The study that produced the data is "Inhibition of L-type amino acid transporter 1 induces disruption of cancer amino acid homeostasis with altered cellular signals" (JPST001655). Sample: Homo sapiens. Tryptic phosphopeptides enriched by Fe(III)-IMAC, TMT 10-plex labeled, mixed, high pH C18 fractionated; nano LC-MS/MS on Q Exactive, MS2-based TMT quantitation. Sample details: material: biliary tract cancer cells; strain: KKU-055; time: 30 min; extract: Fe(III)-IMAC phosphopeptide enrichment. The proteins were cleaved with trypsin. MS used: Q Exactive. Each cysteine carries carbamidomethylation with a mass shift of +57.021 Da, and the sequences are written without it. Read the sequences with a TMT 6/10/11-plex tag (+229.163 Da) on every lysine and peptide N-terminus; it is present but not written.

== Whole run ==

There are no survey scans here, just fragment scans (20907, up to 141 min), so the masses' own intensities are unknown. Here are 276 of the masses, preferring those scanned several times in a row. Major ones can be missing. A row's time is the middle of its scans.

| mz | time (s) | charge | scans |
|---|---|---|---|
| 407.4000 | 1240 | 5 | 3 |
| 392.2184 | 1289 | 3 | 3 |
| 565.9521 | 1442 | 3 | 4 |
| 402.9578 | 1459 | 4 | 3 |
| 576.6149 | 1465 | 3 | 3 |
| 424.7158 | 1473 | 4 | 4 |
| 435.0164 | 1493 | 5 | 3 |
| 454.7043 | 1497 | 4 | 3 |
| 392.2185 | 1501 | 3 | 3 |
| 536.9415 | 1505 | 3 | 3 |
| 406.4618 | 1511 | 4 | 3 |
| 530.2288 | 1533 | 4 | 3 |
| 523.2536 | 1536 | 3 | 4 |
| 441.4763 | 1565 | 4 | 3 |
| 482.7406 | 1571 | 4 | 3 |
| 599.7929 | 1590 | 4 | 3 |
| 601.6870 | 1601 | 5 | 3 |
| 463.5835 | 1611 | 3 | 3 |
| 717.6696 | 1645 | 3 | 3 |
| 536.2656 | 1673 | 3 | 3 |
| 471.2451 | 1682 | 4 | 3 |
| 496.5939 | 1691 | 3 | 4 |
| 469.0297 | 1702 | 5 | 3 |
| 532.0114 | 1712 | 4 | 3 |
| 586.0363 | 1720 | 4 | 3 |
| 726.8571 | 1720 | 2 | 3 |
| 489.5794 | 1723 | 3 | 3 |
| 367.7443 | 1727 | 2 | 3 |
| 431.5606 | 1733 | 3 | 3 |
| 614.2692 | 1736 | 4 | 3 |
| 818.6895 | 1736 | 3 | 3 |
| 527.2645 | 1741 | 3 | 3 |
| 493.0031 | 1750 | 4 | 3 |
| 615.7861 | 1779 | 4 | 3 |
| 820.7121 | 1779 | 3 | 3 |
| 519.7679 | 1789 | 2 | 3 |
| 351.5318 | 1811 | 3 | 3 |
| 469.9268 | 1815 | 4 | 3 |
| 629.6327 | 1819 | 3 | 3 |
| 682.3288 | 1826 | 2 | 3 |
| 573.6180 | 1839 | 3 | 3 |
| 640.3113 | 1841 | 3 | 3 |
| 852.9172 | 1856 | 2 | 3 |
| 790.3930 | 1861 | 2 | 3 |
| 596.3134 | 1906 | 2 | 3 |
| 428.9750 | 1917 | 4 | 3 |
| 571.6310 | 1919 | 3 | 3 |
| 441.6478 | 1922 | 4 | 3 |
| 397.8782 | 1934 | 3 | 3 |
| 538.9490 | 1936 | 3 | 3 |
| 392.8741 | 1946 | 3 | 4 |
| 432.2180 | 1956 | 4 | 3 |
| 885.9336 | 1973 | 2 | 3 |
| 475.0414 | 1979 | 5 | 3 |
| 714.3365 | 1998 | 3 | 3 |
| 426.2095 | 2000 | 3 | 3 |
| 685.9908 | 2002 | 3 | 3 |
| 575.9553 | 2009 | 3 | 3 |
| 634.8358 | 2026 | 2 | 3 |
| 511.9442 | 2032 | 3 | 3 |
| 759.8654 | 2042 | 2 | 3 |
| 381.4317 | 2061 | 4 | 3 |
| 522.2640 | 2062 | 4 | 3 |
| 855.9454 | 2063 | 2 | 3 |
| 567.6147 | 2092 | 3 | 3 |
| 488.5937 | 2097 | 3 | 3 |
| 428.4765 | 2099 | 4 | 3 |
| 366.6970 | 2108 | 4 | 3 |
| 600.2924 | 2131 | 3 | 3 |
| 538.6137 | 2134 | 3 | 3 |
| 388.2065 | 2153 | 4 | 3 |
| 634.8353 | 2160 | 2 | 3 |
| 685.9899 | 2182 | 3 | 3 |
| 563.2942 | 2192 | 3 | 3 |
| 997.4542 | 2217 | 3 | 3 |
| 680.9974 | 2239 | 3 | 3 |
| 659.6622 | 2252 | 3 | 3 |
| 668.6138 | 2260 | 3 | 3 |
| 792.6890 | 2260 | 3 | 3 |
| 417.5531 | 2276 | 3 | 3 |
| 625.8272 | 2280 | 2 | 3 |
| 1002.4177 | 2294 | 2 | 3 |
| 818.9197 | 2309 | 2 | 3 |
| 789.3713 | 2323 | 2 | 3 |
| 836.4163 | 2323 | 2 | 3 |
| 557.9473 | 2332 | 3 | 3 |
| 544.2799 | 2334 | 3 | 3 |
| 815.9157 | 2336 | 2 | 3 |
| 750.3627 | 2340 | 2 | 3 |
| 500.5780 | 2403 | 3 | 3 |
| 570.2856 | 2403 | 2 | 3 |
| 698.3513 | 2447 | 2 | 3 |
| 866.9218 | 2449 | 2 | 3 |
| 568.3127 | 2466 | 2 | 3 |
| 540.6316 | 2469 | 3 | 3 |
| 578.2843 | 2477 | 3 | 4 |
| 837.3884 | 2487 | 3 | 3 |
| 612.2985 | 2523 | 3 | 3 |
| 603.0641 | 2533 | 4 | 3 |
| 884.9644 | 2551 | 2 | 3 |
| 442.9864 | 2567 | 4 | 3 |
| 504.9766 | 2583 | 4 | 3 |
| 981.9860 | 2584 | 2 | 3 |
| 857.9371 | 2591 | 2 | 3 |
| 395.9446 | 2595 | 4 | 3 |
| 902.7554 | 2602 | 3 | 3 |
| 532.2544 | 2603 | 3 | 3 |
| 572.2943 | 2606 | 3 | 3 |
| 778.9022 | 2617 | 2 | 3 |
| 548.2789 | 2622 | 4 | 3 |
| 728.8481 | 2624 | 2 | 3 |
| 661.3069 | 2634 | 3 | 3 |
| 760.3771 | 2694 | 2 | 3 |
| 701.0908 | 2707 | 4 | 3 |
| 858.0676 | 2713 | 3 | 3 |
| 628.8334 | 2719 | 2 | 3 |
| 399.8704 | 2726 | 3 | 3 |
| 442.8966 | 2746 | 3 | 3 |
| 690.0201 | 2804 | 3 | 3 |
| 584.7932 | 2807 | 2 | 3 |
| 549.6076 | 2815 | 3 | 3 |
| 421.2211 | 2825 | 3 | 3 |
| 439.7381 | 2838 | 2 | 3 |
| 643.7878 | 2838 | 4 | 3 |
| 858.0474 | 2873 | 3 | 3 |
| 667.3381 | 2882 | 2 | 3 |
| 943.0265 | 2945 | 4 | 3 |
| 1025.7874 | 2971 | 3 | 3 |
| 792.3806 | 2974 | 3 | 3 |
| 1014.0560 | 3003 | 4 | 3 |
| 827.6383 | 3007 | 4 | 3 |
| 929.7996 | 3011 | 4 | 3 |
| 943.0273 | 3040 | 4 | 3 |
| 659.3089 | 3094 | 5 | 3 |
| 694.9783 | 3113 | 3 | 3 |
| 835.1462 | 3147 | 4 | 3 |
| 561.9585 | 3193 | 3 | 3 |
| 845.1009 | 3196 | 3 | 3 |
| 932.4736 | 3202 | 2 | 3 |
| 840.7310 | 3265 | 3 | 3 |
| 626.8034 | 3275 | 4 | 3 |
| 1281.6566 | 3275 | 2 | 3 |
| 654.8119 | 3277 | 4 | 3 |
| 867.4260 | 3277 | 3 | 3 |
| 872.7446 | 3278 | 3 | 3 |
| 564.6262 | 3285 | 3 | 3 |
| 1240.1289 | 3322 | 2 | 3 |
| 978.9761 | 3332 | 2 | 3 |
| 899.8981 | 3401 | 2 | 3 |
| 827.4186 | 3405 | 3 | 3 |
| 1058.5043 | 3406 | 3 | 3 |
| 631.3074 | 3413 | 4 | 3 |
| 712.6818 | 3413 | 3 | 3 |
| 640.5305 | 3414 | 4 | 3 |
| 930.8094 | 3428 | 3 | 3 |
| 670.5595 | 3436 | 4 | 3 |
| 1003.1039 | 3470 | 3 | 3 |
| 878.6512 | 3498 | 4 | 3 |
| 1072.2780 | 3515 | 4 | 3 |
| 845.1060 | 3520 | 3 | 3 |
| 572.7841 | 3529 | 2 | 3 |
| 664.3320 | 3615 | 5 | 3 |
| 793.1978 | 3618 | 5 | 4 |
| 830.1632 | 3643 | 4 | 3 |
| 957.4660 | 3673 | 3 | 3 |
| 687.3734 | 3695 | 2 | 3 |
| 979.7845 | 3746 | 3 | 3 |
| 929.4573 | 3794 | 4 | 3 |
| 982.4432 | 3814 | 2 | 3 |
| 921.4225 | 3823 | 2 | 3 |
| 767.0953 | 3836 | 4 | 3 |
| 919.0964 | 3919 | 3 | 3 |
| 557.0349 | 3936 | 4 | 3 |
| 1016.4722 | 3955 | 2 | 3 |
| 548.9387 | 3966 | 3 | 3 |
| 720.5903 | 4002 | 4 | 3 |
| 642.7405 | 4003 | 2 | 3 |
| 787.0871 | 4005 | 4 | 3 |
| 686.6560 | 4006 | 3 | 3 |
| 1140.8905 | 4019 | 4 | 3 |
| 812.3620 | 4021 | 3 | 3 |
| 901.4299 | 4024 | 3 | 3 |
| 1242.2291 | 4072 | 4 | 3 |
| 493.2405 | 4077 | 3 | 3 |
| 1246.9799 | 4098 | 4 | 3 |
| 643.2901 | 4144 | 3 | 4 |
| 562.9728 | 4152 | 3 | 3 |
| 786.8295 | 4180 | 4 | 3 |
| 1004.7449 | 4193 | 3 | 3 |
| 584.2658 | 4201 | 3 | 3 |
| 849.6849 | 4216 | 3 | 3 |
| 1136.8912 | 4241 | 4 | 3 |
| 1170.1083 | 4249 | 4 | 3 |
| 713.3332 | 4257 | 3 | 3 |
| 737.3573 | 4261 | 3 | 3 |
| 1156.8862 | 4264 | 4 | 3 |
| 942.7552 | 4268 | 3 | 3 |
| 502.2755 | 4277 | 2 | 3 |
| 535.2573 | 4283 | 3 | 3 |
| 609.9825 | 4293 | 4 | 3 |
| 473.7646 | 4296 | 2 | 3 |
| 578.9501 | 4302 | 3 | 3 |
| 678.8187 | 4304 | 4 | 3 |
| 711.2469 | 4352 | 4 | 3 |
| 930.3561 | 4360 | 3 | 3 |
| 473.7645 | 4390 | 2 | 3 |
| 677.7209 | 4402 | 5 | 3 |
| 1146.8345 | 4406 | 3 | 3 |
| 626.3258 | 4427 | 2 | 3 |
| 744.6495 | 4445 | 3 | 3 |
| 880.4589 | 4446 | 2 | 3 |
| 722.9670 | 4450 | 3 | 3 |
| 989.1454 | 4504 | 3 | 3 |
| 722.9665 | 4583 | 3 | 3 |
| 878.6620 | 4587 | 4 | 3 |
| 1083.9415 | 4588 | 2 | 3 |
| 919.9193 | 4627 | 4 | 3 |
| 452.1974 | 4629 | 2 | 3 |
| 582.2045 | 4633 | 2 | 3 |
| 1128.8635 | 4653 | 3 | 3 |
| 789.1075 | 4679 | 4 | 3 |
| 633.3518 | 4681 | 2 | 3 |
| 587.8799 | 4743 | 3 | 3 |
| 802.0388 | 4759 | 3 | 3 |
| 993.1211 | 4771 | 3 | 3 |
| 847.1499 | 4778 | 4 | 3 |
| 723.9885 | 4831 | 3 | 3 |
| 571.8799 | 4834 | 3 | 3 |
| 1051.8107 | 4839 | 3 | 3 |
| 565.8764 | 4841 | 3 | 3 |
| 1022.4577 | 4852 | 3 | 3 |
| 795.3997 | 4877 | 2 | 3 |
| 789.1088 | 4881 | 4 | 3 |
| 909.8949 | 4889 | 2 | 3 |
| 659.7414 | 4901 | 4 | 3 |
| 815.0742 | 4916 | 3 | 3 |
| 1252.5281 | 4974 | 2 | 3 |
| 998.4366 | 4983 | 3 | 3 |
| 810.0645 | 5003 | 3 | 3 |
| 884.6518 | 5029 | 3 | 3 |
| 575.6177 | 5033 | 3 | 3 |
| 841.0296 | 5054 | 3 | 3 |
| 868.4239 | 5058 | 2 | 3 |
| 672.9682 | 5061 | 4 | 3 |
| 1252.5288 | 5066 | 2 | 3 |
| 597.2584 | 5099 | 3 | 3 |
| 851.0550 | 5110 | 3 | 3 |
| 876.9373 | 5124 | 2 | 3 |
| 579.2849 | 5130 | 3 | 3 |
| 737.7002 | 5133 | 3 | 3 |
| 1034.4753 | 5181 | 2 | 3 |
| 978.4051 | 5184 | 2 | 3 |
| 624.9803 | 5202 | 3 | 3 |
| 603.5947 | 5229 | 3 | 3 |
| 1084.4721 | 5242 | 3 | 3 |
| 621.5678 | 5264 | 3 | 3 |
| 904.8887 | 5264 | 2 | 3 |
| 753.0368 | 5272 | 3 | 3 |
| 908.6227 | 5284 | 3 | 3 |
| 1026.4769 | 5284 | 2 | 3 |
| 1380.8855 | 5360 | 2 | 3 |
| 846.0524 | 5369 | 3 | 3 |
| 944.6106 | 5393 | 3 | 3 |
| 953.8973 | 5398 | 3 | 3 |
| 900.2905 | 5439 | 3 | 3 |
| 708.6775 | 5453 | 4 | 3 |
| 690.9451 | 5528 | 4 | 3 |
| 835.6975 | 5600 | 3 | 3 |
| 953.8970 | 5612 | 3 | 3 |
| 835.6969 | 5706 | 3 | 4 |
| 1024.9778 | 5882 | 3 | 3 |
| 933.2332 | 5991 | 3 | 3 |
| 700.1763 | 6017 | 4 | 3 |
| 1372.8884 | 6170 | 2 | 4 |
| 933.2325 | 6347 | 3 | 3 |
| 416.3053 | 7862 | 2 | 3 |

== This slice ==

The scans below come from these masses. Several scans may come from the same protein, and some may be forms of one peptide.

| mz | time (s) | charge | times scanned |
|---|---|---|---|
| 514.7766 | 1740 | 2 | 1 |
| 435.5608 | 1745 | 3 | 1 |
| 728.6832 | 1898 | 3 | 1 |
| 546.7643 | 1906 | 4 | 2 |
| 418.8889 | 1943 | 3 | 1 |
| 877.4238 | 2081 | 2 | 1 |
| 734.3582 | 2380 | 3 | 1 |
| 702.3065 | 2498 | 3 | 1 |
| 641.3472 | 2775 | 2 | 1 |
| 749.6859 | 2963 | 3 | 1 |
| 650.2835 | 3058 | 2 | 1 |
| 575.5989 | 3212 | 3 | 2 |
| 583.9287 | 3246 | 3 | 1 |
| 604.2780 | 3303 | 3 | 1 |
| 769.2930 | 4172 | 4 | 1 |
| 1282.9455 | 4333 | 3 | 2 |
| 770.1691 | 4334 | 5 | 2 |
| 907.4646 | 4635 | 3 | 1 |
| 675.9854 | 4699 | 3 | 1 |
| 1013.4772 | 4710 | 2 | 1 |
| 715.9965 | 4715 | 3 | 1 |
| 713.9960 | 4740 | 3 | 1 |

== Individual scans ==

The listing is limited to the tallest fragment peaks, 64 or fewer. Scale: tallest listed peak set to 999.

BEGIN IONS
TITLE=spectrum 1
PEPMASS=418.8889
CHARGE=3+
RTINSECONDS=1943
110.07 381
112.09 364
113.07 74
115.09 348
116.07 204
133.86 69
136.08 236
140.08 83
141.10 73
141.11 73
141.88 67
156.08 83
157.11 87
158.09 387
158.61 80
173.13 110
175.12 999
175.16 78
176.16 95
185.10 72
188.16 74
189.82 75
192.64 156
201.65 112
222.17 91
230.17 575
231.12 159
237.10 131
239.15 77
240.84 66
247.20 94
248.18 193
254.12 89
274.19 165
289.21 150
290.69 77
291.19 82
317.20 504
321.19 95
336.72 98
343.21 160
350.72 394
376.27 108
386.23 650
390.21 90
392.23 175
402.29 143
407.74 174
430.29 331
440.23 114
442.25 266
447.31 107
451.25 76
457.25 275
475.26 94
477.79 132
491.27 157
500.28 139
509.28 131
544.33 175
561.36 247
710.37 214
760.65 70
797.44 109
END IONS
Interpreted peaks: 175.12 (y1 +R), 274.19 (y2 +V), 317.20 (b1 +S), 430.29 (b2 +I), 544.33 (b3 +N), 350.72 (b4 2+ +R), 407.74 (b5 2+ +N), 157.11 (y1-H2O), 158.09 (y1-NH3), 343.21 (y3-H3PO4), 457.25 (y4-H3PO4), 797.44 (b5-NH3), 442.25 (b6-H3PO4 2+), 289.21 (a1), 402.29 (a2), 386.23 (parent-H3PO4 3+), 112.09 (immonium R-NH3), 230.17 (intact tag)
Candidate: SINRNS[Phospho]VR
Estimated confidence: 99%
Runners-up: none

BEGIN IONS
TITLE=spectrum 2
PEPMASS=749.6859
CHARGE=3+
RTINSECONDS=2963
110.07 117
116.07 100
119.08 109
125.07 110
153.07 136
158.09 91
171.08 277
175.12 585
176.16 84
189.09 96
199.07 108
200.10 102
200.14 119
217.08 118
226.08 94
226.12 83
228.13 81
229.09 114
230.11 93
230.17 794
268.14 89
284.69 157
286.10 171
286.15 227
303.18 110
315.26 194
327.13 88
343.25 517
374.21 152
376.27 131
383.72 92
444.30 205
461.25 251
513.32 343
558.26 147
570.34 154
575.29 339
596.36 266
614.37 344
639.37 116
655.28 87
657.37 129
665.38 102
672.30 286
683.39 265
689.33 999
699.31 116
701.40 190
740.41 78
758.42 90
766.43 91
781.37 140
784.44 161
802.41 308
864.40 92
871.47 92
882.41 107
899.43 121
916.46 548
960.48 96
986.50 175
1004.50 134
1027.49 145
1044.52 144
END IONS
Interpreted peaks: 175.12 (y1 +R), 303.18 (y2 +Q), 374.21 (y3 +A), 461.25 (y4 +S), 575.29 (y5 +N), 689.33 (y6 +N), 802.41 (y7 +I), 916.46 (y8 +N), 1044.52 (y9 +Q), 343.25 (b1 +L), 444.30 (b2 +T), 158.09 (y1-NH3), 286.15 (y2-NH3), 558.26 (y5-NH3), 672.30 (y6-NH3), 899.43 (y8-NH3), 1027.49 (y9-NH3), 513.32 (b3-H3PO4), 614.37 (b4-H3PO4), 701.40 (b5-H3PO4), 781.37 (b5-H2O), 882.41 (b6-H2O), 1004.50 (b8-H3PO4), 315.26 (a1), 171.08 (internal-TS-H2O), 189.09 (internal-TS), 199.07 (internal-DT-H2O), 200.10 (internal-AQ), 200.14 (internal-NI-CO), 217.08 (internal-DT), 228.13 (internal-NI), 229.09 (internal-NN), 230.11 (internal-TQ), 230.17 (intact tag)
Candidate: LTS[Phospho]TSTSDTQNINNSAQR
Estimated confidence: 70%
Runners-up: LTST[Phospho]STSDTQNINNSAQR (15%); LTSTS[Phospho]TSDTQNINNSAQR (10%)
The site of the modification is ambiguous.

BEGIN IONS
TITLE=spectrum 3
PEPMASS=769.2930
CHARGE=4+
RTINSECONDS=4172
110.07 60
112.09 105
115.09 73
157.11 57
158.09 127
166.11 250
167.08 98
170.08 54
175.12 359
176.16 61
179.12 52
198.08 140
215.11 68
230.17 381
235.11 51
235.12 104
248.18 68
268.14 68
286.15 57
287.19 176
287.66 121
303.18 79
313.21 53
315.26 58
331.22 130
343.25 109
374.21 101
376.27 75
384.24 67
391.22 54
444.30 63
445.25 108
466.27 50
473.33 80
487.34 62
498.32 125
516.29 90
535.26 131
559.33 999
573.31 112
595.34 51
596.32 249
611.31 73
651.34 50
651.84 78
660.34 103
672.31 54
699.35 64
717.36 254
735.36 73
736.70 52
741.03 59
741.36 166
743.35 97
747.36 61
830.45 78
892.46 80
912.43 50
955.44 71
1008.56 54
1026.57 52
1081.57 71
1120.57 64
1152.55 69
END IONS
Interpreted peaks: none
Candidate: not identified

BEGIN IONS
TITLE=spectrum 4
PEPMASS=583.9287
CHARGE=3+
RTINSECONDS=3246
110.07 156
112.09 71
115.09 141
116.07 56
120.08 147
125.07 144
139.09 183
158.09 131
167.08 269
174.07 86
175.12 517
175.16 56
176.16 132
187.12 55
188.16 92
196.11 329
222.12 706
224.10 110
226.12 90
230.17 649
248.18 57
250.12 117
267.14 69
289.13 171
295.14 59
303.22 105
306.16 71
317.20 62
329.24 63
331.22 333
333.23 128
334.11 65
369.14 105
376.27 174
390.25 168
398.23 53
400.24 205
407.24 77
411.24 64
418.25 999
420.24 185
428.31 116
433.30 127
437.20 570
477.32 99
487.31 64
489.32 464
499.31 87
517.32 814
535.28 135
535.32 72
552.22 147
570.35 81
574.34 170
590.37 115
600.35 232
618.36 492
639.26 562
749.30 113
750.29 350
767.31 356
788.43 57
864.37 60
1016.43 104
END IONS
Interpreted peaks: 175.12 (y1 +R), 306.16 (y2 +M), 437.20 (y3 +M), 552.22 (y4 +D), 639.26 (y5 +S), 767.31 (y6 +Q), 864.37 (y7 +P), 331.22 (b1 +T), 418.25 (b2 +S), 517.32 (b3 +V), 618.36 (b4 +T), 158.09 (y1-NH3), 289.13 (y2-NH3), 749.30 (y6-H2O), 750.29 (y6-NH3), 400.24 (b2-H2O), 499.31 (b3-H2O), 600.35 (b4-H2O), 788.43 (b6-H3PO4), 303.22 (a1), 390.25 (a2), 489.32 (a3), 590.37 (a4), 226.12 (internal-PQ), 334.11 (internal-SDM), 112.09 (immonium R-NH3), 230.17 (intact tag)
Candidate: TSVTTS[Phospho]PQSDMMR
Estimated confidence: 90%
Runners-up: TSVTT[Phospho]SPQSDMMR (10%)
The site of the modification is ambiguous.

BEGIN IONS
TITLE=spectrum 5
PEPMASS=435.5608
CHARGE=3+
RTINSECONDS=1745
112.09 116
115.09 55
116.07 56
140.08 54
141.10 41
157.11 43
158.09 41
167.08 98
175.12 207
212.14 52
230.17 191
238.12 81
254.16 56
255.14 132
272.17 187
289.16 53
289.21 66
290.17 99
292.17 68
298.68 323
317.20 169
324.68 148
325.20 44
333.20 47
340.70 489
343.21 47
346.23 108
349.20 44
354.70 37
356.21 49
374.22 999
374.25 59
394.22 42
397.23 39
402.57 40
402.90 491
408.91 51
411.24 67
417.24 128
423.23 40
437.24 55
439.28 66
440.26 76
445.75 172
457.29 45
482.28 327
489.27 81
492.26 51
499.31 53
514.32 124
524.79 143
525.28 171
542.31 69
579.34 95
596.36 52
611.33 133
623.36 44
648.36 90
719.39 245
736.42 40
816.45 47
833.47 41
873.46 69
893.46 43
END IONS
Interpreted peaks: 175.12 (y1 +R), 272.17 (y2 +P), 411.24 (y7 2+), 317.20 (b1 +S), 157.11 (y1-H2O), 158.09 (y1-NH3), 254.16 (y2-H2O), 255.14 (y2-NH3), 445.75 (y8-H3PO4 2+), 289.21 (a1), 402.90 (parent-H3PO4 3+), 325.20 (internal-RPA), 112.09 (immonium R-NH3), 230.17 (intact tag)
Candidate: SS[Phospho]RPAQPPR
Estimated confidence: 55%
Runners-up: SS[Phospho]RPQAPPR (5%); none of these (40%)
These differ by one swap of neighbours.

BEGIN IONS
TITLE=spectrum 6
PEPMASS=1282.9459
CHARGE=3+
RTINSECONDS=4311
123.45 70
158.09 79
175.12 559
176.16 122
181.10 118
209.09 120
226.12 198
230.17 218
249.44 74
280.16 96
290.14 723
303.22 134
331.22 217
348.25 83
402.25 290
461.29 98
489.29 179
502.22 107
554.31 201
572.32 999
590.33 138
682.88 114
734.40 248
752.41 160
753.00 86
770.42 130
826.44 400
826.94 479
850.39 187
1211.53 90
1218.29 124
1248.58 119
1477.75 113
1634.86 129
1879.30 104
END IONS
Interpreted peaks: 175.12 (y1 +R), 290.14 (y2 +D), 502.22 (y4 +PD), 682.88 (y12 2+), 826.44 (y15 2+ +GET), 331.22 (b1 +T), 402.25 (b2 +A), 489.29 (b3 +S), 590.33 (b4 +T), 158.09 (y1-NH3), 1634.86 (y15-NH3), 572.32 (b4-H2O), 770.42 (b6-H3PO4), 850.39 (b6-H2O), 303.22 (a1), 461.29 (a3), 226.12 (internal-PQ), 230.17 (intact tag), 826.94 (y15 2+ M+1)
Candidate: TASTPT[Phospho]PPQT[Phospho]GGGLEPQAN[Deamidated]GETPQVAVIVRPDDR
Estimated confidence: 75%
Runners-up: TASTPT[Phospho]PPQTGGGLEPQANGET[Phospho]PQVAVIVRPDDR via the M+1 peak (5%); none of these (20%)

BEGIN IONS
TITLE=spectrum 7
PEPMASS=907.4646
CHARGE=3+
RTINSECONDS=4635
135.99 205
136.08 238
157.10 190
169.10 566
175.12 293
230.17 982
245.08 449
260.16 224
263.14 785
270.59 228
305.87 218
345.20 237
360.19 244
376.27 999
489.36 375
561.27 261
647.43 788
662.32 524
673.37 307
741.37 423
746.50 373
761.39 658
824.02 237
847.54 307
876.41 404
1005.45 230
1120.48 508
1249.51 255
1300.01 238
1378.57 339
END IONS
Interpreted peaks: 376.27 (y1 +K), 489.36 (y2 +I), 647.43 (y4 +GT), 746.50 (y5 +V), 847.54 (y6 +T), 345.20 (b1 +D), 561.27 (b3 +SE), 662.32 (b4 +T), 761.39 (b5 +V), 876.41 (b6 +D), 1005.45 (b7 +E), 1120.48 (b8 +D), 1378.57 (b10 +EE), 157.10 (internal-VG), 169.10 (internal-PA), 245.08 (internal-DE), 230.17 (intact tag)
Candidate: DSETVDEDEEVDPALTVGTIK
Estimated confidence: 99%
Runners-up: none

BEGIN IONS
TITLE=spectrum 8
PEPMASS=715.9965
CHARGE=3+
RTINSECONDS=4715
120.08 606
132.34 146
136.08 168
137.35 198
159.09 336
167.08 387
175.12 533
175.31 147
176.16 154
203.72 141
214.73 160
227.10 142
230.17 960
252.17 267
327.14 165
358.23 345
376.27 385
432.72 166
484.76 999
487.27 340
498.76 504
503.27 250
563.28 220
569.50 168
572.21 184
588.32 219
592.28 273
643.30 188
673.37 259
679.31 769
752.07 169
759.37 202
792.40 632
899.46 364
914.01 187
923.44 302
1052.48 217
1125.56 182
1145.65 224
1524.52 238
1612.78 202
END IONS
Interpreted peaks: 175.12 (y1 +R), 592.28 (y5), 679.31 (y6 +S), 792.40 (y7 +I), 923.44 (y8 +M), 1052.48 (y9 +E), 358.23 (b1 +Q), 487.27 (b2 +E), 588.32 (b3 +T), 899.46 (b6-H3PO4), 1125.56 (b8-H3PO4), 159.09 (immonium W), 230.17 (intact tag)
Candidate: QETELS[Phospho]PEMISSGSWR
Estimated confidence: 98%
Runners-up: none

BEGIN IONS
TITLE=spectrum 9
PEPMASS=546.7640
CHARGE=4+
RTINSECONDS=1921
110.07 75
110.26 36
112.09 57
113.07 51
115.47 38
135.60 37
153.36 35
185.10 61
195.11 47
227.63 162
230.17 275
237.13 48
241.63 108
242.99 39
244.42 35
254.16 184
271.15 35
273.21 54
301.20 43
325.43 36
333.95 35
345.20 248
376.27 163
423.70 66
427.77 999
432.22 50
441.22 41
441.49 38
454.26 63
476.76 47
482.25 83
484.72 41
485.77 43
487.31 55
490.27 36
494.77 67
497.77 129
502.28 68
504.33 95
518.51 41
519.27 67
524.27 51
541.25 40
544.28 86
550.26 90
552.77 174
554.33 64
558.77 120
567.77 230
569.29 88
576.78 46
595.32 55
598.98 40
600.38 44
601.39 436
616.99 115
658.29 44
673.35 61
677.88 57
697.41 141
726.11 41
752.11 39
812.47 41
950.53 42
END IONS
Interpreted peaks: 376.27 (y1 +K), 504.33 (y2 +Q), 601.39 (y3 +P), 301.20 (y3 2+), 427.77 (y5 2+ +PR), 345.20 (b1 +D), 482.25 (b2 +H), 241.63 (b2 2+), 569.29 (b3 +S), 487.31 (y2-NH3), 554.33 (y8-H3PO4 2+), 441.22 (b6-H3PO4 2+), 454.26 (a2), 254.16 (internal-RP), 110.07 (immonium H), 112.09 (immonium R-NH3), 230.17 (intact tag)
Candidate: DHSS[Phospho]SRPSS[Phospho]PRPQK
Estimated confidence: 50%
Runners-up: DHSSS[Phospho]RPSS[Phospho]PRPQK (40%)
The site of the modification is ambiguous.

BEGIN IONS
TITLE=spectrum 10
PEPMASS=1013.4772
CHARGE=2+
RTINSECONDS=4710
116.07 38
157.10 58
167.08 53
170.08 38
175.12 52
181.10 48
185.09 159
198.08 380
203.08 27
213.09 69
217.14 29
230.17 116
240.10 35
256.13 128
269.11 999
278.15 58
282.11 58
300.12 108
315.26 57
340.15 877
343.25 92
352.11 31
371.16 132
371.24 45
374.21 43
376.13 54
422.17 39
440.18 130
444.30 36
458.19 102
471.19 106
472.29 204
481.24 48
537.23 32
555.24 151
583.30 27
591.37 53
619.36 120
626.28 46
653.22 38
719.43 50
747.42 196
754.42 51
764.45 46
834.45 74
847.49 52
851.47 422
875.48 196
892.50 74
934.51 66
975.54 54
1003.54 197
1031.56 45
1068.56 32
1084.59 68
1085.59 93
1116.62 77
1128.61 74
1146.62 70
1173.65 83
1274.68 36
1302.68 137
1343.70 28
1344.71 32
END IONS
Interpreted peaks: 116.07 (y1 +P), 653.22 (y6), 343.25 (b1 +L), 472.29 (b2 +E), 619.36 (b3 +F), 747.42 (b4 +Q), 875.48 (b5 +Q), 1003.54 (b6 +Q), 1116.62 (b7 +L), 1173.65 (b8 +G), 1302.68 (b9 +E), 185.09 (y2-H3PO4), 256.13 (y3-H3PO4), 371.16 (y4-H3PO4), 458.19 (y5-H3PO4), 555.24 (y6-H3PO4), 626.28 (y7-H3PO4), 315.26 (a1), 444.30 (a2), 591.37 (a3), 719.43 (a4), 847.49 (a5), 975.54 (a6), 1274.68 (a9), 282.11 (internal-PSD-H2O), 300.12 (internal-PSD), 230.17 (intact tag)
Candidate: LEFQQQLGEAPSDAS[Phospho]P
Estimated confidence: 90%
Runners-up: none

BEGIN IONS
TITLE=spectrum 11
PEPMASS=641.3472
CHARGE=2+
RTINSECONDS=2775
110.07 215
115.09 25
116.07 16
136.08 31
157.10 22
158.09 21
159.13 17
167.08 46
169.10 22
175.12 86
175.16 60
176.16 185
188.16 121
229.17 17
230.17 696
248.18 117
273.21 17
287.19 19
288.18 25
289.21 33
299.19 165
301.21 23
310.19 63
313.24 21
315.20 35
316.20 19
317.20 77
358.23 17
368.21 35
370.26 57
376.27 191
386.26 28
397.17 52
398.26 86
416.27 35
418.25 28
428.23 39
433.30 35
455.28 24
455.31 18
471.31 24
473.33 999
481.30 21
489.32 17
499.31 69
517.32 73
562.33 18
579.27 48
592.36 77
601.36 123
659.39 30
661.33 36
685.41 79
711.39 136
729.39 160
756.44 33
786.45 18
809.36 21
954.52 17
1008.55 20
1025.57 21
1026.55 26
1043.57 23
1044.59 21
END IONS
Interpreted peaks: 376.27 (y1 +K), 473.33 (y2 +P), 685.41 (y4 +PD), 786.45 (y5 +T), 397.17 (b1 +S[Phospho]), 809.36 (b5), 455.31 (y2-H2O), 398.26 (b2-H3PO4), 499.31 (b3-H3PO4), 579.27 (b3-H2O), 711.39 (b5-H3PO4), 592.36 (parent-H3PO4 2+), 230.17 (intact tag)
Candidate: S[Phospho]VTPDPK
Estimated confidence: 90%
Runners-up: SVT[Phospho]PDPK (5%)
The site of the modification is ambiguous.

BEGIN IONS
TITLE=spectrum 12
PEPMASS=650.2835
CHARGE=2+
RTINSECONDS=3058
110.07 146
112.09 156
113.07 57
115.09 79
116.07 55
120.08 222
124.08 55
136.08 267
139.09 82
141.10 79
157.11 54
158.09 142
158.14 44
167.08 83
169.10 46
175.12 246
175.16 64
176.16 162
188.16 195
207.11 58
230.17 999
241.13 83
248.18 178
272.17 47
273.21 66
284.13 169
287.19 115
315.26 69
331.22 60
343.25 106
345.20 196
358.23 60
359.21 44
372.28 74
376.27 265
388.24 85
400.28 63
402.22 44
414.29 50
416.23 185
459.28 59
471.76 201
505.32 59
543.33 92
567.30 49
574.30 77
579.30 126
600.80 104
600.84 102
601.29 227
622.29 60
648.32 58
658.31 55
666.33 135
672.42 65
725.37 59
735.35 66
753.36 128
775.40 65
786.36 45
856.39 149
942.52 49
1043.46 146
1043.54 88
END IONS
Interpreted peaks: 175.12 (y1 +R), 345.20 (b1 +D), 416.23 (b2 +A), 579.30 (b3 +Y), 666.33 (b4 +S), 753.36 (b5 +S), 157.11 (y1-H2O), 158.09 (y1-NH3), 622.29 (y6-H3PO4), 856.39 (y8-H3PO4), 648.32 (b4-H2O), 735.35 (b5-H2O), 388.24 (a2), 725.37 (a5), 600.80 (parent-H3PO4 2+), 112.09 (immonium R-NH3), 120.08 (immonium F), 136.08 (immonium Y), 230.17 (intact tag)
Candidate: DAYSSFGS[Phospho]R via the M+1 peak
Estimated confidence: 70%
Runners-up: DAYSS[Phospho]FGSR via the M+1 peak (10%); none of these (20%)
The site of the modification is ambiguous.

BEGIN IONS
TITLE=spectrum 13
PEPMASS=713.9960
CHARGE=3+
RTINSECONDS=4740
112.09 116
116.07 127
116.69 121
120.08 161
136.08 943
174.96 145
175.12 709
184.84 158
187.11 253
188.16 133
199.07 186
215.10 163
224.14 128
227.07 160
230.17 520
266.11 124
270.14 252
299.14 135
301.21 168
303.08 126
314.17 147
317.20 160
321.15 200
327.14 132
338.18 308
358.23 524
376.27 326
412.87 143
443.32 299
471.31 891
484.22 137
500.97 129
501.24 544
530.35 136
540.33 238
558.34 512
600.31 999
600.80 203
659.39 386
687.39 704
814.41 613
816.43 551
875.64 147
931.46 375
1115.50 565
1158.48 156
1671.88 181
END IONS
Interpreted peaks: 175.12 (y1 +R), 338.18 (y2 +Y), 501.24 (y3 +Y), 600.31 (y4 +V), 814.41 (y6 +VD), 301.21 (b1 +A), 358.23 (b2 +G), 471.31 (b3 +L), 558.34 (b4 +S), 687.39 (b5 +E), 816.43 (b6 +E), 931.46 (b7 +D), 321.15 (y2-NH3), 484.22 (y3-NH3), 540.33 (b4-H2O), 1115.50 (b9-H3PO4), 443.32 (a3), 530.35 (a4), 659.39 (a5), 187.11 (internal-VD-CO), 215.10 (internal-VD), 299.14 (internal-YY-CO), 314.17 (internal-VDV), 327.14 (internal-YY), 112.09 (immonium R-NH3), 136.08 (immonium Y), 230.17 (intact tag)
Candidate: AGLSEEDDS[Phospho]LVDVYYR
Estimated confidence: 99%
Runners-up: none

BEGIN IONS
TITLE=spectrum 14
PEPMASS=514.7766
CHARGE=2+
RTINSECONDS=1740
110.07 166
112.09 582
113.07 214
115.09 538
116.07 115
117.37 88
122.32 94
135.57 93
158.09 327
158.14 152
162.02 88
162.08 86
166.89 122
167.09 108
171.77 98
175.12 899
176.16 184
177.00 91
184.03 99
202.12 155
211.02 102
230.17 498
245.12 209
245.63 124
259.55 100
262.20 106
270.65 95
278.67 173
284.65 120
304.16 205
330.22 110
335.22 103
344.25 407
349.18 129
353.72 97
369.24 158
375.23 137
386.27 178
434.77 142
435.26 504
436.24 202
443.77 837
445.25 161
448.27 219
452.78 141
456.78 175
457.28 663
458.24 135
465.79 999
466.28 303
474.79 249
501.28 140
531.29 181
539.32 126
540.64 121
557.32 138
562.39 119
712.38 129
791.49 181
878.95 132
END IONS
Interpreted peaks: none
Candidate: no peptide assigned

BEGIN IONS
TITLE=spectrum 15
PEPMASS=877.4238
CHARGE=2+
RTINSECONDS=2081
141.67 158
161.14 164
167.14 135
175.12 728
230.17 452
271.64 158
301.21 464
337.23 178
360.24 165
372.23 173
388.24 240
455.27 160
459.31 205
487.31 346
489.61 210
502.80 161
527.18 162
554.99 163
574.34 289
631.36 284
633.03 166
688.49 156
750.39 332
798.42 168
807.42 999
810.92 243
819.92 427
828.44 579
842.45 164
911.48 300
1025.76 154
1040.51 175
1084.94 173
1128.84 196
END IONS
Interpreted peaks: 175.12 (y1 +R), 301.21 (b1 +A), 388.24 (b2 +S), 487.31 (b3 +V), 574.34 (b4 +S), 631.36 (b5 +G), 842.45 (b7 +PN), 911.48 (b8-H3PO4), 360.24 (a2), 459.31 (a3), 828.44 (parent-H3PO4 2+), 230.17 (intact tag)
Candidate: ASVSGPNS[Phospho]PSETRR
Estimated confidence: 55%
Runners-up: ASVSGPNSPS[Phospho]ETRR (30%); ASVSGPNSPSET[Phospho]RR (15%)
The site of the modification is ambiguous.

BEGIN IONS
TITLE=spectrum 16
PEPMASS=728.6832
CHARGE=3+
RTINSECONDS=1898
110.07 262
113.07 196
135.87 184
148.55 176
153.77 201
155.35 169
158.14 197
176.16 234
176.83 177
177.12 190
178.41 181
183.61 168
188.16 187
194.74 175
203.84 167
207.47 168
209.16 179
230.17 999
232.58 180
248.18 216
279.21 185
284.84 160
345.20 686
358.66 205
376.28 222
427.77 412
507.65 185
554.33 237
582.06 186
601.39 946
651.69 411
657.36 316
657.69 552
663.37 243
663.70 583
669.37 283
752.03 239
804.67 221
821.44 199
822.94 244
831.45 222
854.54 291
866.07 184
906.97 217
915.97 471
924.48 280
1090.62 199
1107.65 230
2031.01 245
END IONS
Interpreted peaks: 376.28 (y1 +K), 601.39 (y3 +PQ), 854.54 (y5 +PR), 427.77 (y5 2+), 345.20 (b1 +D), 1107.65 (y8-H3PO4), 554.33 (y8-H3PO4 2+), 110.07 (immonium H), 230.17 (intact tag)
Candidate: DHS[Phospho]SSRPSS[Phospho]PRPQK
Estimated confidence: 35%
Runners-up: DHSSS[Phospho]RPSS[Phospho]PRPQK (25%); DHSS[Phospho]SRPSS[Phospho]PRPQK (25%); none of these (15%)
The site of the modification is ambiguous.

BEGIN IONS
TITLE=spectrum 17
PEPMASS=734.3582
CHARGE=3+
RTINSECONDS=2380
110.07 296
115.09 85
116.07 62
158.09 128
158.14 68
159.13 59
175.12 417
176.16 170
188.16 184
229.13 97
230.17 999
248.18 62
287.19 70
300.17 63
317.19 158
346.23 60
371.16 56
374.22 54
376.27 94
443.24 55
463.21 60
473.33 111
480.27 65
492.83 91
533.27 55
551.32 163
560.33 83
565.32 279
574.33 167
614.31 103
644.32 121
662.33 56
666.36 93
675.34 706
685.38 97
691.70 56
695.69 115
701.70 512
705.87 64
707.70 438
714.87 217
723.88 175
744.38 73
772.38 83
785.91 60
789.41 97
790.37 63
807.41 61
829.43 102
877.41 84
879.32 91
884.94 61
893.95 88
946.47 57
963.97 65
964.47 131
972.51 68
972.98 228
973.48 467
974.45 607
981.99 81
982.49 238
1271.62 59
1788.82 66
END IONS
Interpreted peaks: 175.12 (y1 +R), 317.19 (y3 +AA), 533.27 (y5 +SE), 675.34 (y7 +AA), 790.37 (y8 +D), 974.45 (y10 +PS), 666.36 (y11 2+ +K), 287.19 (b1 +G), 374.22 (b2 +S), 614.31 (b9 2+), 158.09 (y1-NH3), 229.13 (y2-NH3), 300.17 (y3-NH3), 443.24 (b3-H2O), 644.32 (b6-H3PO4), 772.38 (b8-H3PO4), 565.32 (b9-H3PO4 2+), 714.87 (b12-H3PO4 2+), 785.91 (b14-H3PO4 2+), 829.43 (b15-H3PO4 2+), 893.95 (b16-H3PO4 2+), 346.23 (a2), 701.70 (parent-H3PO4 3+), 371.16 (internal-PSDA), 230.17 (intact tag)
Candidate: GSSGGS[Phospho]GAKPSDAASEAAR
Estimated confidence: 55%
Runners-up: GSS[Phospho]GGSGAKPSDAASEAAR (40%)
The site of the modification is ambiguous.

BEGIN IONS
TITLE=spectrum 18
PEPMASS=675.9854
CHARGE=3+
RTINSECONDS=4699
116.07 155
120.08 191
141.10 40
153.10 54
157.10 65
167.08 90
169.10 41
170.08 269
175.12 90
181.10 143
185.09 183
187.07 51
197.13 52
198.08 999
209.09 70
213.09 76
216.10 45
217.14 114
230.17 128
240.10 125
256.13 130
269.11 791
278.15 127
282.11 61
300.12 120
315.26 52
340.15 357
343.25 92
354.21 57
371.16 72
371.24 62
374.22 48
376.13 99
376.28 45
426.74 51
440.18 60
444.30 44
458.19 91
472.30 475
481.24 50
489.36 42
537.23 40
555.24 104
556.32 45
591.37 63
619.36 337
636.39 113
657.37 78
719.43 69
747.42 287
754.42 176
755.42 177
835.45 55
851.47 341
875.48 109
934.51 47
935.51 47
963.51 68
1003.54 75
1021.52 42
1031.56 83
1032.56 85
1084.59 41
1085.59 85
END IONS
The same neutral mass as scan 10, in a different charge state and at about the same time. Recurring here: scan 10's b1, b2, b3, b4, b5, b6 and y1.
Interpreted peaks: 116.07 (y1 +P), 343.25 (b1 +L), 472.30 (b2 +E), 619.36 (b3 +F), 747.42 (b4 +Q), 875.48 (b5 +Q), 1003.54 (b6 +Q), 185.09 (y2-H3PO4), 256.13 (y3-H3PO4), 371.16 (y4-H3PO4), 458.19 (y5-H3PO4), 555.24 (y6-H3PO4), 315.26 (a1), 444.30 (a2), 591.37 (a3), 719.43 (a4), 282.11 (internal-PSD-H2O), 300.12 (internal-PSD), 120.08 (immonium F), 230.17 (intact tag)
Candidate: LEFQQQLGEAPSDAS[Phospho]P
Estimated confidence: 95%
Runners-up: none

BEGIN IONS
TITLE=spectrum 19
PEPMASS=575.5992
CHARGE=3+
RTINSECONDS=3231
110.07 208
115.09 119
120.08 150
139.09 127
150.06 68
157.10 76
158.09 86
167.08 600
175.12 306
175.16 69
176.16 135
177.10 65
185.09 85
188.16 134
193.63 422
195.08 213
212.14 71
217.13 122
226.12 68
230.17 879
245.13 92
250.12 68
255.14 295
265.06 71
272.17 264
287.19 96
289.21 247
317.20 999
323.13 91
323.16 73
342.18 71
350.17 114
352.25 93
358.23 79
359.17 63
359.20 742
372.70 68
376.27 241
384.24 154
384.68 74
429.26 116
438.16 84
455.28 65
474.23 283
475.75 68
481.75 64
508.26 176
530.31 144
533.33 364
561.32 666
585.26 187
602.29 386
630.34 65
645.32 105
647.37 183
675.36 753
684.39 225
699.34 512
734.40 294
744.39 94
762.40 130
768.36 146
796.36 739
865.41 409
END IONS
Interpreted peaks: 175.12 (y1 +R), 272.17 (y2 +P), 359.20 (y3 +S), 474.23 (y4 +D), 602.29 (y5 +Q), 699.34 (y6 +P), 350.17 (y6 2+), 317.20 (b1 +S), 561.32 (b3 +PF), 675.36 (b4 +N), 762.40 (b5 +S), 158.09 (y1-NH3), 255.14 (y2-NH3), 342.18 (y3-NH3), 585.26 (y5-NH3), 768.36 (y7-H3PO4), 384.68 (y7-H3PO4 2+), 865.41 (y8-H3PO4), 744.39 (b5-H2O), 289.21 (a1), 533.33 (a3), 647.37 (a4), 734.40 (a5), 157.10 (internal-SP-CO), 167.08 (internal-SP-H2O), 185.09 (internal-SP), 217.13 (internal-PF-CO), 226.12 (internal-PQ), 245.13 (internal-PF), 265.06 (internal-PS[Phospho]), 359.17 (internal-PFN), 120.08 (immonium F), 230.17 (intact tag)
Candidate: SPFNSPS[Phospho]PQDSPR
Estimated confidence: 99%
Runners-up: none

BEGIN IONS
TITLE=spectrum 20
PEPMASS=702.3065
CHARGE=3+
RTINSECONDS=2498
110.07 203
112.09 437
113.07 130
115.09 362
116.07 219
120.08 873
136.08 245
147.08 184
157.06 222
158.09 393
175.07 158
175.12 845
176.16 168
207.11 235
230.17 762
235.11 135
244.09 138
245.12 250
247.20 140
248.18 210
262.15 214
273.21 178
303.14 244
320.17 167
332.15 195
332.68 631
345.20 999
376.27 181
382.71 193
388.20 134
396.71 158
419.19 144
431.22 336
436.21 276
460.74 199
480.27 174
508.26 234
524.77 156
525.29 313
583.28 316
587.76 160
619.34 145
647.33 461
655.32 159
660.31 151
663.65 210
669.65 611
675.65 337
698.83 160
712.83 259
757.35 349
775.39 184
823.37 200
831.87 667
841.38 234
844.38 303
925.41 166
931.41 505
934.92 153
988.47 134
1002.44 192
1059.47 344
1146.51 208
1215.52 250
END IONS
Interpreted peaks: 175.12 (y1 +R), 262.15 (y2 +S), 436.21 (y4 +SS), 583.28 (y5 +F), 757.35 (y7 +SS), 844.38 (y8 +S), 931.41 (y9 +S), 1002.44 (y10 +A), 1059.47 (y11 +G), 1146.51 (y12 +S), 345.20 (b1 +D), 508.26 (b2 +Y), 332.68 (b3 2+ +R), 396.71 (b4 2+ +Q), 587.76 (b8 2+), 158.09 (y1-NH3), 245.12 (y2-NH3), 332.15 (y3-NH3), 419.19 (y4-NH3), 1215.52 (y13-H3PO4), 831.87 (y16-H3PO4 2+), 647.33 (b3-NH3), 775.39 (b4-NH3), 388.20 (b4-NH3 2+), 431.22 (b5-H3PO4 2+), 712.83 (b12-H3PO4 2+), 480.27 (a2), 669.65 (parent-H3PO4 3+), 147.08 (internal-SS-CO), 157.06 (internal-SS-H2O), 175.07 (internal-SS), 207.11 (internal-SF-CO), 235.11 (internal-SF), 320.17 (internal-YR), 112.09 (immonium R-NH3), 120.08 (immonium F), 136.08 (immonium Y), 230.17 (intact tag)
Candidate: DYRQS[Phospho]SGASSSSFSSSR
Estimated confidence: 98%
Runners-up: none

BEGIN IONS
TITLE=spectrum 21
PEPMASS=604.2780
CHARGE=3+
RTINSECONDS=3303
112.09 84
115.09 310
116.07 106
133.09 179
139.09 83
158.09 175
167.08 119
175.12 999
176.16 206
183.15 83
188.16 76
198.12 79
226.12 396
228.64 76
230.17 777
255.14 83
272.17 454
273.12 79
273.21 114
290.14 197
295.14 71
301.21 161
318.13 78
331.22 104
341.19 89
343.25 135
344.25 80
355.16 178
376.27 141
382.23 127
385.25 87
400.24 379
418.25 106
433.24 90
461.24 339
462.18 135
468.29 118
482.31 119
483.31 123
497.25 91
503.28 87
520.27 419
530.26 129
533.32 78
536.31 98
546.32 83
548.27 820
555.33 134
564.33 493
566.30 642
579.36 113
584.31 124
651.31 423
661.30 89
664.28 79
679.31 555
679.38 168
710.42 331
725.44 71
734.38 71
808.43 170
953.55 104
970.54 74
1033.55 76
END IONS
Interpreted peaks: 175.12 (y1 +R), 272.17 (y2 +P), 664.28 (y5 +PQS[Phospho]), 301.21 (b1 +A), 461.24 (b2 +C), 548.27 (b3 +S), 679.31 (b4 +M), 158.09 (y1-NH3), 255.14 (y2-NH3), 341.19 (y3-H3PO4), 566.30 (y5-H3PO4), 679.38 (y6-H3PO4), 808.43 (y7-H3PO4), 1033.55 (y9-H3PO4), 530.26 (b3-H2O), 661.30 (b4-H2O), 273.21 (a1), 433.24 (a2), 520.27 (a3), 651.31 (a4), 198.12 (internal-PQ-CO), 226.12 (internal-PQ), 355.16 (internal-PQE), 112.09 (immonium R-NH3), 230.17 (intact tag)
Candidate: ACSMPQELPQS[Phospho]PR via the M+1 peak
Estimated confidence: 99%
Runners-up: none

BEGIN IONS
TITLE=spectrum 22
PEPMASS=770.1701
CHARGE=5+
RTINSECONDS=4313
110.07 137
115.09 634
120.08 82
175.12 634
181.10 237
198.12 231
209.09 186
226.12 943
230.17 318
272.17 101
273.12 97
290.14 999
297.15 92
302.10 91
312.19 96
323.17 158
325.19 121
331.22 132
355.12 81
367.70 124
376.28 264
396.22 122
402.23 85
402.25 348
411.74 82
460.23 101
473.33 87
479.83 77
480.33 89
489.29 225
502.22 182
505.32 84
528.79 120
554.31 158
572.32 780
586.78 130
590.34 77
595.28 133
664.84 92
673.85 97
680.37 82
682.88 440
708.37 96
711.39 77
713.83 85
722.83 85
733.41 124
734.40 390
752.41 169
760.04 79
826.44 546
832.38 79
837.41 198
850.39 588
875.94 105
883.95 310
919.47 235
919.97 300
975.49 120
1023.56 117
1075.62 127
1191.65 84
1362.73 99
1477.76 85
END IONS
Interpreted peaks: 175.12 (y1 +R), 290.14 (y2 +D), 502.22 (y4 +PD), 682.88 (y12 2+), 733.41 (y13 2+ +T), 826.44 (y15 2+ +GE), 883.95 (y16 2+ +N[Deamidated]), 919.47 (y17 2+ +A), 331.22 (b1 +T), 402.25 (b2 +A), 489.29 (b3 +S), 590.34 (b4 +T), 273.12 (y2-NH3), 1023.56 (y9-NH3), 572.32 (b4-H2O), 850.39 (b6-H2O), 198.12 (internal-PQ-CO), 226.12 (internal-PQ), 297.15 (internal-PQA), 302.10 (internal-N[Deamidated]GE), 323.17 (internal-PPQ), 325.19 (internal-PQV), 396.22 (internal-PQVA), 230.17 (intact tag), 919.97 (y17 2+ M+1)
Candidate: TASTPT[Phospho]PPQT[Phospho]GGGLEPQAN[Deamidated]GETPQVAVIVRPDDR
Estimated confidence: 75%
Runners-up: TAST[Phospho]PT[Phospho]PPQTGGGLEPQANGETPQVAVIVRPDDR via the M+1 peak (15%)

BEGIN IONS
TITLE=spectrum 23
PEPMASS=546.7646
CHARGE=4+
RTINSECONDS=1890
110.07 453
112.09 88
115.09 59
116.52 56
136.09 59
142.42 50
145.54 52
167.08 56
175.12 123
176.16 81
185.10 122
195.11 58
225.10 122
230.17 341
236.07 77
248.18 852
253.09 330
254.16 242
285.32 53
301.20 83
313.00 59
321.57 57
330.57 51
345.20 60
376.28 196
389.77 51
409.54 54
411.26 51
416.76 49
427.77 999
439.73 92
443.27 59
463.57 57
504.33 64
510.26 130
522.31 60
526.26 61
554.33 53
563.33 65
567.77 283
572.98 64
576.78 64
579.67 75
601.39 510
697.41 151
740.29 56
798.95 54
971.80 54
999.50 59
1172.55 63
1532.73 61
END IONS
Interpreted peaks: 376.28 (y1 +K), 504.33 (y2 +Q), 601.39 (y3 +P), 301.20 (y3 2+), 427.77 (y5 2+ +PR), 345.20 (b1 +D), 554.33 (y8-H3PO4 2+), 110.07 (immonium H), 112.09 (immonium R-NH3), 230.17 (intact tag)
Candidate: DHS[Phospho]SSRPSS[Phospho]PRPQK
Estimated confidence: 30%
Runners-up: DHSSS[Phospho]RPSS[Phospho]PRPQK (25%); DHSS[Phospho]SRPSS[Phospho]PRPQK (20%); none of these (25%)
The site of the modification is ambiguous.

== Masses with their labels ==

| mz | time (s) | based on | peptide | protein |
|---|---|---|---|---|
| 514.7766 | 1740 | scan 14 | unlabelled | - |
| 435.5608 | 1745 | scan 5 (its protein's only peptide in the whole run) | SS[Phospho]RPAQPPR (uncertain) | GLMP, if the peptide is right (rests on one peptide) |
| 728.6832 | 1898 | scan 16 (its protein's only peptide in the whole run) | DHS[Phospho]SSRPSS[Phospho]PRPQK (site uncertain) | BTBD10 (rests on one peptide) |
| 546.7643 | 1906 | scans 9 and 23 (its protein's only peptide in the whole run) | DHSS[Phospho]SRPSS[Phospho]PRPQK (site uncertain) | BTBD10 (rests on one peptide) |
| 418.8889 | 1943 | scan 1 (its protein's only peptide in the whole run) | SINRNS[Phospho]VR | RIPOR3 (rests on one peptide) |
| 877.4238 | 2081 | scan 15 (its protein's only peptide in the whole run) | ASVSGPNS[Phospho]PSETRR (site uncertain) | MID1 (rests on one peptide) |
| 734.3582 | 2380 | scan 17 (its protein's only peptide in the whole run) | GSSGGS[Phospho]GAKPSDAASEAAR (site uncertain) | EIF4G1 (rests on one peptide) |
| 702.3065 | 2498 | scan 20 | DYRQS[Phospho]SGASSSSFSSSR | DDX3X |
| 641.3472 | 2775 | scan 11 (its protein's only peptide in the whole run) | S[Phospho]VTPDPK (site uncertain) | DEDD (rests on one peptide) |
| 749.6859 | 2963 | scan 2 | LTS[Phospho]TSTSDTQNINNSAQR (site uncertain) | FRS2 |
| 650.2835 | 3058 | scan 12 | DAYSSFGS[Phospho]R via the M+1 peak (uncertain) | DDX3X (or a close relative), if the peptide is right |
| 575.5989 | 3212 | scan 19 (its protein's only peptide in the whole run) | SPFNSPS[Phospho]PQDSPR | NFIC (rests on one peptide) |
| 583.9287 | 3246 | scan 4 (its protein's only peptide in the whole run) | TSVTTS[Phospho]PQSDMMR (site uncertain) | MCM3AP (rests on one peptide) |
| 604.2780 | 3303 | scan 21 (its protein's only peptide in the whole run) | ACSMPQELPQS[Phospho]PR via the M+1 peak | MINDY1 (rests on one peptide) |
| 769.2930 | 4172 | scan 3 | unlabelled | - |
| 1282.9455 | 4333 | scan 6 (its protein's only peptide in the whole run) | TASTPT[Phospho]PPQT[Phospho]GGGLEPQAN[Deamidated]GETPQVAVIVRPDDR (modification uncertain) | EIF4G1 (rests on one peptide) |
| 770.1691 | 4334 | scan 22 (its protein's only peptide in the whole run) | TASTPT[Phospho]PPQT[Phospho]GGGLEPQAN[Deamidated]GETPQVAVIVRPDDR (modification uncertain) | EIF4G1 (rests on one peptide) |
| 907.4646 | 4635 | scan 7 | DSETVDEDEEVDPALTVGTIK | PDCD11 |
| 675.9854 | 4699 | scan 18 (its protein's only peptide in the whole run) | LEFQQQLGEAPSDAS[Phospho]P | BBLN (rests on one peptide) |
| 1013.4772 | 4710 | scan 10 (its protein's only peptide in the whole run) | LEFQQQLGEAPSDAS[Phospho]P | BBLN (rests on one peptide) |
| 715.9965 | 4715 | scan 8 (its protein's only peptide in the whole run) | QETELS[Phospho]PEMISSGSWR | FARSA (rests on one peptide) |
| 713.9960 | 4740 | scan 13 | AGLSEEDDS[Phospho]LVDVYYR | PDCD11 |

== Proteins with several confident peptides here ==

- Scans 6, 17 and 22: 2 peptides of Eukaryotic translation initiation factor 4 gamma 1 (EIF4G1, Q04637). These scans cover residues 202-235 and 1096-1114 of its 1599 residues.
- Scans 7 and 13: 2 peptides of Protein RRP5 homolog (PDCD11, Q14690). These scans cover residues 1009-1029 and 1490-1505 of its 1871 residues.